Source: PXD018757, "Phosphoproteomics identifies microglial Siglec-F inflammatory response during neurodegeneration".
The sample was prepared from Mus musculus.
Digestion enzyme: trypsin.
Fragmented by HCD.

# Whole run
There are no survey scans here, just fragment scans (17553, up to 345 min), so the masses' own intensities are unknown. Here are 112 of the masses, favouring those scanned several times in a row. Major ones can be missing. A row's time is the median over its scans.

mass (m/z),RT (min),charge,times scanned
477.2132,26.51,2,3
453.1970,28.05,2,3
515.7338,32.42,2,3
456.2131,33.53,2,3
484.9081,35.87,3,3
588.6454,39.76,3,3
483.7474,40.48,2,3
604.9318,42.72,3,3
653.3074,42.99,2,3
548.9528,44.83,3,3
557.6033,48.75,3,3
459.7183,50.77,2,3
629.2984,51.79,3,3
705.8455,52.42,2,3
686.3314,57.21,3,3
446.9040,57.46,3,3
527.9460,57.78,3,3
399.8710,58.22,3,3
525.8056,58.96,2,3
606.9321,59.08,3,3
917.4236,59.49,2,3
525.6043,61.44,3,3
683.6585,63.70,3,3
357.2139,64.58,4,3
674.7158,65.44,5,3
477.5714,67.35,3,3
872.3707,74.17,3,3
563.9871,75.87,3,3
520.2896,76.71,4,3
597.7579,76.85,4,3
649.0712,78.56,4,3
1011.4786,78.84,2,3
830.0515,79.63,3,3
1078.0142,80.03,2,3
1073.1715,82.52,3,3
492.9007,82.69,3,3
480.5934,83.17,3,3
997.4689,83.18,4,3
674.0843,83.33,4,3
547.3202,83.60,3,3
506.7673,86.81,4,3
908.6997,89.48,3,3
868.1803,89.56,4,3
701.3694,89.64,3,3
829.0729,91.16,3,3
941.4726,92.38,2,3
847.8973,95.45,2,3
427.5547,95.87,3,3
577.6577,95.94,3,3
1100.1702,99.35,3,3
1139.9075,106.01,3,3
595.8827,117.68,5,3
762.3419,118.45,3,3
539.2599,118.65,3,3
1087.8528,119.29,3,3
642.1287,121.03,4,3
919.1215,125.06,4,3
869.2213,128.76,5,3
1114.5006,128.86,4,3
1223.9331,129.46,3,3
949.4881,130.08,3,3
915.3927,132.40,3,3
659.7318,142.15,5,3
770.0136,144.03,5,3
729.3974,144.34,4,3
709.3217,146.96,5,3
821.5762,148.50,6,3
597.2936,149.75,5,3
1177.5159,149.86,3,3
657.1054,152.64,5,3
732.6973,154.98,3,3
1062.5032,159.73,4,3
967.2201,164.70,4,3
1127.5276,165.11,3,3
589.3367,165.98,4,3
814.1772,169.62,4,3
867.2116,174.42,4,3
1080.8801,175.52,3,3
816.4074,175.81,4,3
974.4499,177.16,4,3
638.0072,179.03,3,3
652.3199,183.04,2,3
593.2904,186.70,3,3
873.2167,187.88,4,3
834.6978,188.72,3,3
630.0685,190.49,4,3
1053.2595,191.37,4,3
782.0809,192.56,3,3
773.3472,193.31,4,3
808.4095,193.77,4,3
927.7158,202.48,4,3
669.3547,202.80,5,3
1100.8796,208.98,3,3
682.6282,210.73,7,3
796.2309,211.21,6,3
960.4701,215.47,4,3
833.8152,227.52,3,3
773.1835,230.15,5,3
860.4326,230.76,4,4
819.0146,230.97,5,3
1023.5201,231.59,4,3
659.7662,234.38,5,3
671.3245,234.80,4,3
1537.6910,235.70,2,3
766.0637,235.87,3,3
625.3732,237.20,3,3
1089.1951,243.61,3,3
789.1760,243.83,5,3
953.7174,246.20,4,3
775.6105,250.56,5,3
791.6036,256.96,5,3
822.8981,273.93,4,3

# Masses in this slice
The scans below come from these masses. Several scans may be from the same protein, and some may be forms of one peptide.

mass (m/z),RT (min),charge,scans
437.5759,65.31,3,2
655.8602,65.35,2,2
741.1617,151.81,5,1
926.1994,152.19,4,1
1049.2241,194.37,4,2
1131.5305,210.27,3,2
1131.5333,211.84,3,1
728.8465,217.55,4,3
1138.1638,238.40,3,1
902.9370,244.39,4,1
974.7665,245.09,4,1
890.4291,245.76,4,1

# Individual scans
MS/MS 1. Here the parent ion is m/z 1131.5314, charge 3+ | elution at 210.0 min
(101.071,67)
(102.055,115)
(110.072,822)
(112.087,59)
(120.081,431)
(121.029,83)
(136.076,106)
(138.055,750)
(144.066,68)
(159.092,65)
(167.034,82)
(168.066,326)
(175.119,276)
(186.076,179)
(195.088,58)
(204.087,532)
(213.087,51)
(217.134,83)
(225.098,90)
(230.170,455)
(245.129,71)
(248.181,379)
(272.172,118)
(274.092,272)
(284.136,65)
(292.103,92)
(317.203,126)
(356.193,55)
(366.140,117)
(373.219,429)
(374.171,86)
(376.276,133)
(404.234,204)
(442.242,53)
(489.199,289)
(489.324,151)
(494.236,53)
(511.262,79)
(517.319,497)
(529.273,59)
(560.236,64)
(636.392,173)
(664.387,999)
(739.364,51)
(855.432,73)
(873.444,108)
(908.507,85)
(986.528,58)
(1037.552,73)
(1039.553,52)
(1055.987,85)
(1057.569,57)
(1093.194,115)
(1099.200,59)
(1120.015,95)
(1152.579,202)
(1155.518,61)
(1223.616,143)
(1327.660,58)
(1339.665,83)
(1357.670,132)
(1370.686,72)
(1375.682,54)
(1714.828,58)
Peak identities:
101.071 → immonium Q
102.055 → immonium E
110.072 → immonium H
112.087 → immonium R-NH3
120.081 → immonium F
175.119 → y1+
195.088 → int(HG)
217.134 → int(FP-CO)
225.098 → int(SH)
230.170 → intact tag
245.129 → int(FP)
317.203 → b1+
356.193 → y3-NH3+
373.219 → y3+
374.171 → int(PFE)
404.234 → b2+
442.242 → y4-H3PO4+
489.199 → int(PFED)
489.324 → a3+
517.319 → b3+
529.273 → y5-H3PO4+
560.236 → int(PFEDA)
636.392 → a4+
664.387 → b4+
873.444 → y9-H3PO4+
908.507 → b6+
986.528 → y10-H3PO4+
1037.552 → b7+
1057.569 → y11-H3PO4+
1152.579 → b8+
1223.616 → b9+
1357.670 → y14-H3PO4+
1370.686 → b10+
Hits:
#1 [TMT6plex]-SSLFPFEDAFLDDSHGDQALSSGLSS[Phospho]PTR (confidence 0.95)
From: Cytoplasmic polyadenylation element-binding protein 3 (Cpeb3, Q7TN99)

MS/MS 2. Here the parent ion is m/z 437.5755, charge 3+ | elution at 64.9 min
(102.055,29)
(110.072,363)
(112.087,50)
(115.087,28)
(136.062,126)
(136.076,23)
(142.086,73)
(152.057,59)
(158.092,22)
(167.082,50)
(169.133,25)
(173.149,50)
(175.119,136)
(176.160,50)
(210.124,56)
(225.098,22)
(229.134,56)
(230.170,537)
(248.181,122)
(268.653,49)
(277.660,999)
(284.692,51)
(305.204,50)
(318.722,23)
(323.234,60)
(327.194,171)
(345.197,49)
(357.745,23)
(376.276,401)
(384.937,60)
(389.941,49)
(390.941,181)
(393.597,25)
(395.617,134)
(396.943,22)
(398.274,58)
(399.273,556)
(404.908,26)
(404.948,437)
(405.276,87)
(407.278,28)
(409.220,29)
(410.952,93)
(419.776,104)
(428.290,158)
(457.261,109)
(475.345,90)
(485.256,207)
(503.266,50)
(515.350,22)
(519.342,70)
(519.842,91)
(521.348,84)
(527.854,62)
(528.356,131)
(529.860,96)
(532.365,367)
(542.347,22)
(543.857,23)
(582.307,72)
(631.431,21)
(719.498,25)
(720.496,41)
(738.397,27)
Peak identities:
230.170 → intact tag
345.197 → b1+
376.276 → y1+
475.345 → y2+
485.256 → b3-H3PO4+
532.365 → y3+
582.307 → b4-H3PO4+
631.431 → y4+
738.397 → b6-H3PO4+
Hits:
#1 [TMT6plex]-DAS[Phospho]PVGVK[TMT6plex] (confidence 0.99)
From: Voltage-dependent calcium channel gamma-2 subunit (Cacng2, O88602)

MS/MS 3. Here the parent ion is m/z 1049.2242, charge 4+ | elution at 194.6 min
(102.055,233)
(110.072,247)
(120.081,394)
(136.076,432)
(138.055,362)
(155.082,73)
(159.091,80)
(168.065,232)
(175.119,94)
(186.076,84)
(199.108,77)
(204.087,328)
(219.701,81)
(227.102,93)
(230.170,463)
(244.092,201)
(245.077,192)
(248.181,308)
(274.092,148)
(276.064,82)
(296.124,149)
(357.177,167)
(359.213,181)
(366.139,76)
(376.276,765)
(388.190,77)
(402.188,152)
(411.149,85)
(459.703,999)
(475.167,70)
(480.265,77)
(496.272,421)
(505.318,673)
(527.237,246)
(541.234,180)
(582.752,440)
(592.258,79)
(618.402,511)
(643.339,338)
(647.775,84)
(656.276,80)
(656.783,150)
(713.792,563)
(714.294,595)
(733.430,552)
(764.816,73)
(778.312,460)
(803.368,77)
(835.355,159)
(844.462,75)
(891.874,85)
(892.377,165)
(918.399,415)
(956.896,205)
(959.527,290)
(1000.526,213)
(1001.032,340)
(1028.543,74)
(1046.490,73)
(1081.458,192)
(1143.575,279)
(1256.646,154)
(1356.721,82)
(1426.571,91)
Peak identities: none
Hits: no peptide assigned

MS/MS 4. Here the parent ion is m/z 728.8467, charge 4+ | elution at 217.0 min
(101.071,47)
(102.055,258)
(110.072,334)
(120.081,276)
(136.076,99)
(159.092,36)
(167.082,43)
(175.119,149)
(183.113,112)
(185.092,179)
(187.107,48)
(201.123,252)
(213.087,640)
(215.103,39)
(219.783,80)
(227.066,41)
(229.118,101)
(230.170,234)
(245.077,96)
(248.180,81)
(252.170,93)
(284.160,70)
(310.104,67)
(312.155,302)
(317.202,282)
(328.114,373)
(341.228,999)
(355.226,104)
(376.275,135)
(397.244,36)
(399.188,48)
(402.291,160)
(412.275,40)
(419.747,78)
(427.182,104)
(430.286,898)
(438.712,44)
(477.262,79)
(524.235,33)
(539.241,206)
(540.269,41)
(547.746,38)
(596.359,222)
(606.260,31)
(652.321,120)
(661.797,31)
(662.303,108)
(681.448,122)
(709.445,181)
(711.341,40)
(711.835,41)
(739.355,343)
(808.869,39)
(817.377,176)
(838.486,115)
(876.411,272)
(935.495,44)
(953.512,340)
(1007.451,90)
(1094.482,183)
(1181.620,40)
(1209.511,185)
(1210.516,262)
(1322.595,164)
Peak identities:
102.055 → immonium E
110.072 → immonium H
120.081 → immonium F
175.119 → y1+
183.113 → int(SL-H2O)
185.092 → int(DP-CO)
187.107 → int(DV-CO)
201.123 → int(SL)
213.087 → int(DP)
215.103 → int(DV)
227.066 → int(ED-H2O)
229.118 → int(DI)
230.170 → intact tag
245.077 → int(ED)
312.155 → int(PDV)
317.202 → b1+
328.114 → int(DPD)
402.291 → a2+
412.275 → b2-H2O+
427.182 → int(DPDV)
430.286 → b2+
438.712 → y7++
539.241 → y4+
540.269 → int(PDVLD)
547.746 → y9++
596.359 → b4-H3PO4+
652.321 → y5+
661.797 → y11++
709.445 → b5-H3PO4+
711.341 → y12++
739.355 → y6+
808.869 → y14-NH3++
817.377 → y14++
838.486 → b6-H3PO4+
876.411 → y7+
953.512 → b7-H3PO4+
1007.451 → y8+
1094.482 → y9+
1181.620 → b9-H3PO4+
1209.511 → y10+
1210.516 → y10+ 13C
1322.595 → y11+
Hits:
#1 [TMT6plex]-SLPS[Phospho]LEDIDPDVLDSMHSLGC[Carbamidomethyl]FR (confidence 0.99)
From: Serine/threonine-protein kinase BRSK2 (Brsk2, Q69Z98)

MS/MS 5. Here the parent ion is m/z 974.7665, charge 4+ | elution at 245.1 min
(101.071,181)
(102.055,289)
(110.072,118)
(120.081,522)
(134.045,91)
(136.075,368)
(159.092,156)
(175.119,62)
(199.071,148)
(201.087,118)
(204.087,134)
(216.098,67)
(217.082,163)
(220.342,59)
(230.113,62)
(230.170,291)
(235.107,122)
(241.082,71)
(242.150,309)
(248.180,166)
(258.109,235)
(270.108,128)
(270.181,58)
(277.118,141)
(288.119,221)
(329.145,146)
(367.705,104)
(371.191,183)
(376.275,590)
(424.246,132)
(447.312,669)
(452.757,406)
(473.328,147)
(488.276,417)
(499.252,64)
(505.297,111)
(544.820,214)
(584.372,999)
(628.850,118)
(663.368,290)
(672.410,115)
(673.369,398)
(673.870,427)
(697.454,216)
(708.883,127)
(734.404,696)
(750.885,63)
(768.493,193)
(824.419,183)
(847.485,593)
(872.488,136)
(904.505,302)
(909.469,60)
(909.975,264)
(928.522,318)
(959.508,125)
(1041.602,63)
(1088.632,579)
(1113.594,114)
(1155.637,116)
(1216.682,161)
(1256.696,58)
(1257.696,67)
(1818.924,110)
Peak identities:
101.071 → immonium Q
102.055 → immonium E
110.072 → immonium H
120.081 → immonium F
136.075 → immonium Y
199.071 → int(SE-H2O)
201.087 → int(EA)
216.098 → int(QS)
217.082 → int(SE)
230.113 → int(SAA)
230.170 → intact tag
235.107 → int(AY)
242.150 → int(LQ)
258.109 → int(QE)
270.108 → int(EAS-H2O)
270.181 → int(LVG)
277.118 → int(FE)
288.119 → int(EAS)
329.145 → int(QEA)
371.191 → int(LQE)
376.275 → y1+
447.312 → y2+
488.276 → b2-NH3+
505.297 → b2+
584.372 → y3+
628.850 → y9++
663.368 → b4+
697.454 → y4+
734.404 → b5+
750.885 → y11++
768.493 → y5+
824.419 → y12++
847.485 → b6+
904.505 → b7+
909.469 → y14++
928.522 → y6+
1041.602 → y7+
1088.632 → b9+
1155.637 → y8+
1216.682 → b10+
1256.696 → y9+
1257.696 → y9+ 13C
Hits:
#1 [TMT6plex]-FQSAAIGALQEASEAYLVGLFEDTNLC[Carbamidomethyl]AIHAK[TMT6plex] (confidence 0.99)
From: Histone H3.3 (H3-3a, P84244) (or a close relative)

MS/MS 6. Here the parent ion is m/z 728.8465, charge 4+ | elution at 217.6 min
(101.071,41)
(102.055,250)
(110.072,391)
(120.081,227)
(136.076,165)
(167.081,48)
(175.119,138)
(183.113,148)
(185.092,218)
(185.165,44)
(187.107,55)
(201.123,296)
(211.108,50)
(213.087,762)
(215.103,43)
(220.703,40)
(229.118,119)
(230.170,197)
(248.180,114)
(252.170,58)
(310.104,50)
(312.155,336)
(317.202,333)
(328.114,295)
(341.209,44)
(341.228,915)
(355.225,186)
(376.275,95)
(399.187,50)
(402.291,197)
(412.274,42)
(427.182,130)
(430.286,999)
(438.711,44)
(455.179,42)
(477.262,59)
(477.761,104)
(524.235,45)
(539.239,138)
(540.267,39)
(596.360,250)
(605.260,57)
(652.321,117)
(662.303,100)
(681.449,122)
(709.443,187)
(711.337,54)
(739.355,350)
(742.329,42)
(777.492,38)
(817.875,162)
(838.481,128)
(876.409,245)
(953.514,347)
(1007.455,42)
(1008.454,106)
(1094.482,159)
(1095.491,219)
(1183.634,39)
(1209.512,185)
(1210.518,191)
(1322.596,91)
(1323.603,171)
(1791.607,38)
Same precursor as scan 4. Recurring here: scan 4's y6+, y7+, y7++, y8+, y9+, y10+, y11+ and y12++.
Peak identities:
102.055 → immonium E
110.072 → immonium H
120.081 → immonium F
175.119 → y1+
183.113 → int(SL-H2O)
185.092 → int(DP-CO)
187.107 → int(DV-CO)
201.123 → int(SL)
213.087 → int(DP)
215.103 → int(DV)
229.118 → int(DI)
230.170 → intact tag
312.155 → int(PDV)
317.202 → b1+
328.114 → int(DPD)
402.291 → a2+
412.274 → b2-H2O+
427.182 → int(DPDV)
430.286 → b2+
438.711 → y7++
539.239 → y4+
540.267 → int(PDVLD)
596.360 → b4-H3PO4+
605.260 → y10++
652.321 → y5+
709.443 → b5-H3PO4+
711.337 → y12++
739.355 → y6+
838.481 → b6-H3PO4+
876.409 → y7+
953.514 → b7-H3PO4+
1007.455 → y8+
1094.482 → y9+
1209.512 → y10+
1210.518 → y10+ 13C
1322.596 → y11+
Hits:
#1 [TMT6plex]-SLPS[Phospho]LEDIDPDVLDSMHSLGC[Carbamidomethyl]FR (confidence 0.99)
From: Serine/threonine-protein kinase BRSK2 (Brsk2, Q69Z98)

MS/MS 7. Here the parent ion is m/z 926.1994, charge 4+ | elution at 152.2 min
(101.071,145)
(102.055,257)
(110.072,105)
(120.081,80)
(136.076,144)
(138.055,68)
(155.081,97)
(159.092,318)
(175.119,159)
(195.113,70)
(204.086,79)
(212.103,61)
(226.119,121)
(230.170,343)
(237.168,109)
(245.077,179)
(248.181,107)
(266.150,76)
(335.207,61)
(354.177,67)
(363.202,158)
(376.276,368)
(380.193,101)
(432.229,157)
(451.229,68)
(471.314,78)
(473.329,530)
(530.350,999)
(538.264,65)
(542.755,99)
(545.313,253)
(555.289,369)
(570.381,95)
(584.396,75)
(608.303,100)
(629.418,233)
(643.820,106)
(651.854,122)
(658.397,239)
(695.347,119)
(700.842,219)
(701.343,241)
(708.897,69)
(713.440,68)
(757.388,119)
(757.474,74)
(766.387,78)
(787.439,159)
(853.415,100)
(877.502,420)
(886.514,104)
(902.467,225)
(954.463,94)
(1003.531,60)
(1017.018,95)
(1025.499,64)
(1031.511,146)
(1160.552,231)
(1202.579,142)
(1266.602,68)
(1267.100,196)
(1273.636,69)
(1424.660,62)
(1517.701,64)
Peak identities:
101.071 → immonium Q
102.055 → immonium E
155.081 → int(GP)
159.092 → immonium W
230.170 → intact tag
237.168 → y2++
245.077 → int(ED)
376.276 → y1+
432.229 → b2+
473.329 → y2+
530.350 → y3+
545.313 → b3+
629.418 → y4+
658.397 → b4+
695.347 → y14+++
757.474 → y5+
787.439 → b5+
886.514 → y6+
902.467 → b6+
1017.018 → b14++
1031.511 → b7+
1160.552 → b8+
1266.602 → b19-H3PO4++
1267.100 → b19-H3PO4++ 13C
1273.636 → b9+
1517.701 → b11+
Hits:
#1 [TMT6plex]-SDLIEDEELEDTGK[TMT6plex]GS[Phospho]EDEWEQVGPK[TMT6plex] (confidence 0.90)
#2 [TMT6plex]-SDLIEDEELEDT[Phospho]GK[TMT6plex]GSEDEWEQVGPK[TMT6plex] (confidence 0.05)
These differ only in where the modification sits.
From: Ubiquitin carboxyl-terminal hydrolase 10 (Usp10, P52479)

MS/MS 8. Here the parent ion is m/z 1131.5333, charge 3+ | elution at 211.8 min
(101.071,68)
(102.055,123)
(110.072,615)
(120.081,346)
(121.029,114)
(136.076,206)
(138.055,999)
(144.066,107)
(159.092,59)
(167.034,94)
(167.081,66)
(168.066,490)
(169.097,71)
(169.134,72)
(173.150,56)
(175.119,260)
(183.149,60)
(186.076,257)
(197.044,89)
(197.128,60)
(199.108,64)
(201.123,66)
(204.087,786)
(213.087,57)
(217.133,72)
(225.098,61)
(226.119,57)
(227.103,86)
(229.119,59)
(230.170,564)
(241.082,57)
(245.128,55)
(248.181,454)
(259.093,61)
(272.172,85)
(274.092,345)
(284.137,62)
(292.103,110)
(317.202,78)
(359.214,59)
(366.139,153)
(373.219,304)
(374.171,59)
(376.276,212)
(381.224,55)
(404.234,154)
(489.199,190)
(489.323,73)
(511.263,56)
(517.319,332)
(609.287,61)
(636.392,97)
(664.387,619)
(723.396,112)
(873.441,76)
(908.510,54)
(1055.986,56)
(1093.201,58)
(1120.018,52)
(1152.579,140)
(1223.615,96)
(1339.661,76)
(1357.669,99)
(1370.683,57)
The same precursor as scan 1, but 2 min later. Recurring here: scan 1's b3+, b4+, b6+, b8+, b9+, b10+, y1+ and y3+.
Peak identities:
101.071 → immonium Q
102.055 → immonium E
110.072 → immonium H
120.081 → immonium F
175.119 → y1+
230.170 → intact tag
317.202 → b1+
373.219 → y3+
374.171 → int(PFE)
404.234 → b2+
489.199 → int(PFED)
489.323 → a3+
517.319 → b3+
636.392 → a4+
664.387 → b4+
873.441 → y9-H3PO4+
908.510 → b6+
1152.579 → b8+
1223.615 → b9+
1357.669 → y14-H3PO4+
1370.683 → b10+
Hits:
#1 [TMT6plex]-SSLFPFEDAFLDDSHGDQALSSGLSS[Phospho]PTR (confidence 0.50)
#2 [TMT6plex]-SSLFPFEDAFLDDSHGDQALS[Phospho]SGLSSPTR (confidence 0.15)
#3 [TMT6plex]-SSLFPFEDAFLDDSHGDQALSS[Phospho]GLSSPTR (confidence 0.10)
#4 [TMT6plex]-SSLFPFEDAFLDDSHGDQALSSGLS[Phospho]SPTR (confidence 0.10)
These differ only in where the modification sits.
From: Cytoplasmic polyadenylation element-binding protein 3 (Cpeb3, Q7TN99)

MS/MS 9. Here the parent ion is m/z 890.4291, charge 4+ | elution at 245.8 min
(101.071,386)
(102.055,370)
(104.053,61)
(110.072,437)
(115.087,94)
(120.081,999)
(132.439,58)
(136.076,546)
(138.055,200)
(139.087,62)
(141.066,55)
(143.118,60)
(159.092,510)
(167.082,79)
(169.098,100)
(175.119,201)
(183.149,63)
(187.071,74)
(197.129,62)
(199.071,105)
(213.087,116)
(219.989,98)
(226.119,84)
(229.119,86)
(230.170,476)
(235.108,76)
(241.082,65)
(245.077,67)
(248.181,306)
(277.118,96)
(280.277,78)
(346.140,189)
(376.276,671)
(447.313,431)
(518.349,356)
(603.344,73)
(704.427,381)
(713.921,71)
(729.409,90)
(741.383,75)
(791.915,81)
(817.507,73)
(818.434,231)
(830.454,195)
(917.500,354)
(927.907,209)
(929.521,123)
Peak identities:
101.071 → immonium Q
102.055 → immonium E
120.081 → immonium F
159.092 → immonium W
230.170 → intact tag
376.276 → y1+
447.313 → y2+
518.349 → y3+
704.427 → y4+
729.409 → b6+
817.507 → y5+
830.454 → b7+
929.521 → b8+
Hits:
#1 [TMT6plex]-VGAGSQTVETGS[Phospho]ETEEEAIFES[Phospho]LIWAAK[TMT6plex] as its M+1 isotope (confidence 0.25)
#2 [TMT6plex]-VGAGSQTVET[Phospho]GSETEEEAIFES[Phospho]LIWAAK[TMT6plex] as its M+1 isotope (confidence 0.25)
#3 [TMT6plex]-VGAGSQTVET[Phospho]GS[Phospho]ETEEEAIFESLIWAAK[TMT6plex] as its M+1 isotope (confidence 0.15)
#4 [TMT6plex]-VGAGSQTVETGSET[Phospho]EEEAIFES[Phospho]LIWAAK[TMT6plex] as its M+1 isotope (confidence 0.10)
#5 anything else (confidence 0.25)
These differ only in where the modification sits.
From: G-protein coupled receptor-associated sorting protein 1 (Gprasp1, Q5U4C1), if the peptide is right

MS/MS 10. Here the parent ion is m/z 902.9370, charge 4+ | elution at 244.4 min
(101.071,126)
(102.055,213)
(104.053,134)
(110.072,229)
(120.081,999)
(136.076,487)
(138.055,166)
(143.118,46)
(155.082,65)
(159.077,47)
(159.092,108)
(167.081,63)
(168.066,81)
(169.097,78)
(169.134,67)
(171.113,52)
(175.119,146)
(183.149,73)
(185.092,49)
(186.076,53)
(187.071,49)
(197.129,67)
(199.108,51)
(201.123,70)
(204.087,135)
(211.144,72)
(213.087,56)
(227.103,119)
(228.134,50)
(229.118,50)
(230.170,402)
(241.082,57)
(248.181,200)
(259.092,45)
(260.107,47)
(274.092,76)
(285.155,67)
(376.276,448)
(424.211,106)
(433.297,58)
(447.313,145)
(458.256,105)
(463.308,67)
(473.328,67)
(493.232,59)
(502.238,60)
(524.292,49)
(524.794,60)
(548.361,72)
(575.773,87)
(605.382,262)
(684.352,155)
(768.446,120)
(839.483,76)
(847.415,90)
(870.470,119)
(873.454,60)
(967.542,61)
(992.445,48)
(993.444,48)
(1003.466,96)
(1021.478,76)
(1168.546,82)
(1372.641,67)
Peak identities:
102.055 → immonium E
104.053 → immonium M
120.081 → immonium F
136.076 → immonium Y
159.077 → int(AS)
199.108 → int(PE-CO)
227.103 → int(PE)
230.170 → intact tag
260.107 → int(MGA)
376.276 → y1+
447.313 → y2+
458.256 → b2+
548.361 → y3+
605.382 → y4+
684.352 → b4+
768.446 → y5+
839.483 → y6+
847.415 → b5+
967.542 → y8+
1003.466 → b7-H2O+
1021.478 → b7+
1168.546 → b8+
1372.641 → b10+
Hits:
#1 [TMT6plex]-NNPEYSSFFGVMGASSAMVFSAMGAAYGTAK[TMT6plex] (confidence 0.90)
From: V-type proton ATPase 16 kDa proteolipid subunit c (Atp6v0c, P63082)

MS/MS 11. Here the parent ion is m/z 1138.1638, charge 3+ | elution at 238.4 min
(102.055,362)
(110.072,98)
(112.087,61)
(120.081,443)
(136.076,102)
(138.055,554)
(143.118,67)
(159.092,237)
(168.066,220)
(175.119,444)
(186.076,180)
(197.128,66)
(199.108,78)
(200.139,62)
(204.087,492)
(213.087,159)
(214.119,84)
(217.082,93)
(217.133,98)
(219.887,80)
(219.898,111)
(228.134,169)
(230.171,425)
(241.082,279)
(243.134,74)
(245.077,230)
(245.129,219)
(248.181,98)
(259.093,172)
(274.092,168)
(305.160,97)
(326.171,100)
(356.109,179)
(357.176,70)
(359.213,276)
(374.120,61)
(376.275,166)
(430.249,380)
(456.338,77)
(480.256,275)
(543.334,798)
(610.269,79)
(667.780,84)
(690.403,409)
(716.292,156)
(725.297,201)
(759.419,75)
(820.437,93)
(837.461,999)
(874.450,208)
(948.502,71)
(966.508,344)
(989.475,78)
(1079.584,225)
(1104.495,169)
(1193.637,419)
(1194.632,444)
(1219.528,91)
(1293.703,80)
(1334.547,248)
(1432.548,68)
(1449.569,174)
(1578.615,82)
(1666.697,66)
Peak identities:
102.055 → immonium E
112.087 → immonium R-NH3
120.081 → immonium F
175.119 → y1+
200.139 → int(NL-CO)
214.119 → int(VN)
217.082 → int(DE-CO)
217.133 → int(PF-CO)
228.134 → int(NL)
230.171 → intact tag
241.082 → int(EE-H2O)
243.134 → int(LE)
245.077 → int(DE)
245.129 → int(PF)
259.093 → int(EE)
305.160 → y2-NH3+
356.109 → int(DEE-H2O)
357.176 → int(NLE)
359.213 → b1+
374.120 → int(DEE)
430.249 → b2+
480.256 → y4+
543.334 → b3+
690.403 → b4+
759.419 → b5-H3PO4+
820.437 → y7-NH3+
837.461 → y7+
874.450 → b6-H3PO4+
948.502 → y8-H2O+
966.508 → y8+
989.475 → b7-H3PO4+
1079.584 → y9+
1104.495 → b8-H3PO4+
1193.637 → y10+
1194.632 → y10+ 13C
1219.528 → b9-H3PO4+
1334.547 → b10-H3PO4+
1432.548 → b10+
1578.615 → b12-H3PO4+
Hits:
#1 [TMT6plex]-EALFS[Phospho]DDDDDDEEEDAVNLEPFISAFR (confidence 0.99)
From: G-protein coupled receptor-associated sorting protein 1 (Gprasp1, Q5U4C1)

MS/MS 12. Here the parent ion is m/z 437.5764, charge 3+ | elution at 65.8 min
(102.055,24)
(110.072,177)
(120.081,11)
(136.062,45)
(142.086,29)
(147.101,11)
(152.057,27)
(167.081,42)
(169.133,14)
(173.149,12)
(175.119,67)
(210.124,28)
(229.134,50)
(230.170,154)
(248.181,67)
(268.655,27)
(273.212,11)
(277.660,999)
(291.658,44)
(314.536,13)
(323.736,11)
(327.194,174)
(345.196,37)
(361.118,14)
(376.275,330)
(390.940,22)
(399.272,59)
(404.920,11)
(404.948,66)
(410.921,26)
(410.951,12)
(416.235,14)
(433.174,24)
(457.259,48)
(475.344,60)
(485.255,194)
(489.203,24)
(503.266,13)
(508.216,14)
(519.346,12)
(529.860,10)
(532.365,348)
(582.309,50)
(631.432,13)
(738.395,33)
The same precursor as scan 2. The peaks in common include scan 2's b1+, y1+, y2+, y3+ and y4+.
Peak identities:
230.170 → intact tag
345.196 → b1+
376.275 → y1+
404.920 → prec-H3PO4+++
416.235 → b2+
475.344 → y2+
485.255 → b3-H3PO4+
532.365 → y3+
582.309 → b4-H3PO4+
631.432 → y4+
738.395 → b6-H3PO4+
Hits:
#1 [TMT6plex]-DAS[Phospho]PVGVK[TMT6plex] (confidence 0.99)
From: Voltage-dependent calcium channel gamma-2 subunit (Cacng2, O88602)

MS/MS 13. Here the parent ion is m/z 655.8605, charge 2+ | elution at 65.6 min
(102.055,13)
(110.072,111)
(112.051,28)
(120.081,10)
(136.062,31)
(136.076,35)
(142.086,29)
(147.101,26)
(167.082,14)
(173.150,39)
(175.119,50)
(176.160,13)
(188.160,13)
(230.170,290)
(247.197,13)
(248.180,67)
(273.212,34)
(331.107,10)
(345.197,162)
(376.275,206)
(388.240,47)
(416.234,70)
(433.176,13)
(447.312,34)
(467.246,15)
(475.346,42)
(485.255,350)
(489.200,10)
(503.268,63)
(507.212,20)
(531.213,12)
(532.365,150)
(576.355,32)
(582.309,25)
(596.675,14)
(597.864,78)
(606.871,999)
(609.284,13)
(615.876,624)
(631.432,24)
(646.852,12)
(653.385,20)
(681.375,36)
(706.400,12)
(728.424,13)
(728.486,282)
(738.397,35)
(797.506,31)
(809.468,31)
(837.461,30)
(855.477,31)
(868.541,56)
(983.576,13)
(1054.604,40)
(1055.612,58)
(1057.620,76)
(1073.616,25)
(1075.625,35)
The same neutral mass as scan 12, in a different charge state and at about the same time. Shared peaks include that scan's b1+, b2+, y1+, y2+, y3+ and y4+.
Peak identities:
230.170 → intact tag
345.197 → b1+
376.275 → y1+
388.240 → a2+
416.234 → b2+
475.346 → y2+
485.255 → b3-H3PO4+
532.365 → y3+
582.309 → b4-H3PO4+
606.871 → prec-H3PO4++
631.432 → y4+
646.852 → prec-H2O++
681.375 → b5-H3PO4+
728.486 → y5+
738.397 → b6-H3PO4+
797.506 → y6-H3PO4+
837.461 → b7-H3PO4+
868.541 → y7-H3PO4+
Hits:
#1 [TMT6plex]-DAS[Phospho]PVGVK[TMT6plex] (confidence 0.99)
From: Voltage-dependent calcium channel gamma-2 subunit (Cacng2, O88602)

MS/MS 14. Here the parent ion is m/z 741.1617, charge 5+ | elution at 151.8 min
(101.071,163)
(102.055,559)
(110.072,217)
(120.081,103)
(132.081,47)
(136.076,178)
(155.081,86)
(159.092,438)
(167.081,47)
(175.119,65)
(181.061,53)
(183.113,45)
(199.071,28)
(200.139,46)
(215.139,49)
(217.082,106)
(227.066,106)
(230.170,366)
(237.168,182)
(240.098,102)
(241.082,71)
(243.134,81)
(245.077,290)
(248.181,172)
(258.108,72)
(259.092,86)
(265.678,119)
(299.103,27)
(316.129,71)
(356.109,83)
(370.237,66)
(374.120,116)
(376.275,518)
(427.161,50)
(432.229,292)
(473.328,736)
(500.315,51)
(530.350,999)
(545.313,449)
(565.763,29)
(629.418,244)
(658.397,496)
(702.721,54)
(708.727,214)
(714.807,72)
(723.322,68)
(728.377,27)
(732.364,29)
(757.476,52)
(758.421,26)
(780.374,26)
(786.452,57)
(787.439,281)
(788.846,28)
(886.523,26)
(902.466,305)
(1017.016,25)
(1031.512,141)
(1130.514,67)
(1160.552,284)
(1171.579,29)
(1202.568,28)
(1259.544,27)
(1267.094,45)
The same neutral mass as scan 7, in a different charge state and at about the same time. The peaks in common include that scan's b14++, y1+, y2+, y2++, y3+, y4+, y5+ and y6+.
Peak identities:
101.071 → immonium Q
102.055 → immonium E
155.081 → int(GP)
159.092 → immonium W
199.071 → int(DT-H2O)
215.139 → int(IE-CO)
217.082 → int(DT)
227.066 → int(ED-H2O)
230.170 → intact tag
237.168 → y2++
240.098 → int(EQ-H2O)
241.082 → int(EE-H2O)
243.134 → int(IE)
245.077 → int(ED)
258.108 → int(EQ)
259.092 → int(EE)
265.678 → y3++
316.129 → int(EW)
356.109 → int(EDE-H2O)
374.120 → int(EDE)
376.275 → y1+
432.229 → b2+
473.328 → y2+
530.350 → y3+
545.313 → b3+
629.418 → y4+
658.397 → b4+
757.476 → y5+
787.439 → b5+
886.523 → y6+
902.466 → b6+
1017.016 → b14++
1031.512 → b7+
1160.552 → b8+
Hits:
#1 [TMT6plex]-SDLIEDEELEDTGK[TMT6plex]GS[Phospho]EDEWEQVGPK[TMT6plex] (confidence 0.85)
#2 [TMT6plex]-SDLIEDEELEDT[Phospho]GK[TMT6plex]GSEDEWEQVGPK[TMT6plex] (confidence 0.15)
These differ only in where the modification sits.
From: Ubiquitin carboxyl-terminal hydrolase 10 (Usp10, P52479)

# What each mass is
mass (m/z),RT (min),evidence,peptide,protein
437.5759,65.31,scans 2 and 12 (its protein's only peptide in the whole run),[TMT6plex]-DAS[Phospho]PVGVK[TMT6plex],Cacng2 (rests on one peptide)
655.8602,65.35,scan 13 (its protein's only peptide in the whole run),[TMT6plex]-DAS[Phospho]PVGVK[TMT6plex],Cacng2 (rests on one peptide)
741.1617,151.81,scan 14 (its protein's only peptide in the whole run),[TMT6plex]-SDLIEDEELEDTGK[TMT6plex]GS[Phospho]EDEWEQVGPK[TMT6plex] (site uncertain),Usp10 (rests on one peptide)
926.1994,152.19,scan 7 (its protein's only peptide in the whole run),[TMT6plex]-SDLIEDEELEDTGK[TMT6plex]GS[Phospho]EDEWEQVGPK[TMT6plex] (site uncertain),Usp10 (rests on one peptide)
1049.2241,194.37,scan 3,no label,-
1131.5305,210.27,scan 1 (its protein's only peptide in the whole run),[TMT6plex]-SSLFPFEDAFLDDSHGDQALSSGLSS[Phospho]PTR,Cpeb3 (rests on one peptide)
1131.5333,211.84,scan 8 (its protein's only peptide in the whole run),[TMT6plex]-SSLFPFEDAFLDDSHGDQALSSGLSS[Phospho]PTR (site uncertain),Cpeb3 (rests on one peptide)
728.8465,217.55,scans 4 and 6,[TMT6plex]-SLPS[Phospho]LEDIDPDVLDSMHSLGC[Carbamidomethyl]FR,Brsk2
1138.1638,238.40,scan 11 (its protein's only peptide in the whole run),[TMT6plex]-EALFS[Phospho]DDDDDDEEEDAVNLEPFISAFR,Gprasp1 (rests on one peptide)
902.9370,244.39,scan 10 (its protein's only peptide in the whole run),[TMT6plex]-NNPEYSSFFGVMGASSAMVFSAMGAAYGTAK[TMT6plex],Atp6v0c (rests on one peptide)
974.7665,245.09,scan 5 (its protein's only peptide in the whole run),[TMT6plex]-FQSAAIGALQEASEAYLVGLFEDTNLC[Carbamidomethyl]AIHAK[TMT6plex],H3-3a (or a close relative) (rests on one peptide)
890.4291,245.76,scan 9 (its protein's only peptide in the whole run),[TMT6plex]-VGAGSQTVETGS[Phospho]ETEEEAIFES[Phospho]LIWAAK[TMT6plex] as its M+1 isotope (only a guess),"Gprasp1, if the peptide is right (rests on one peptide)"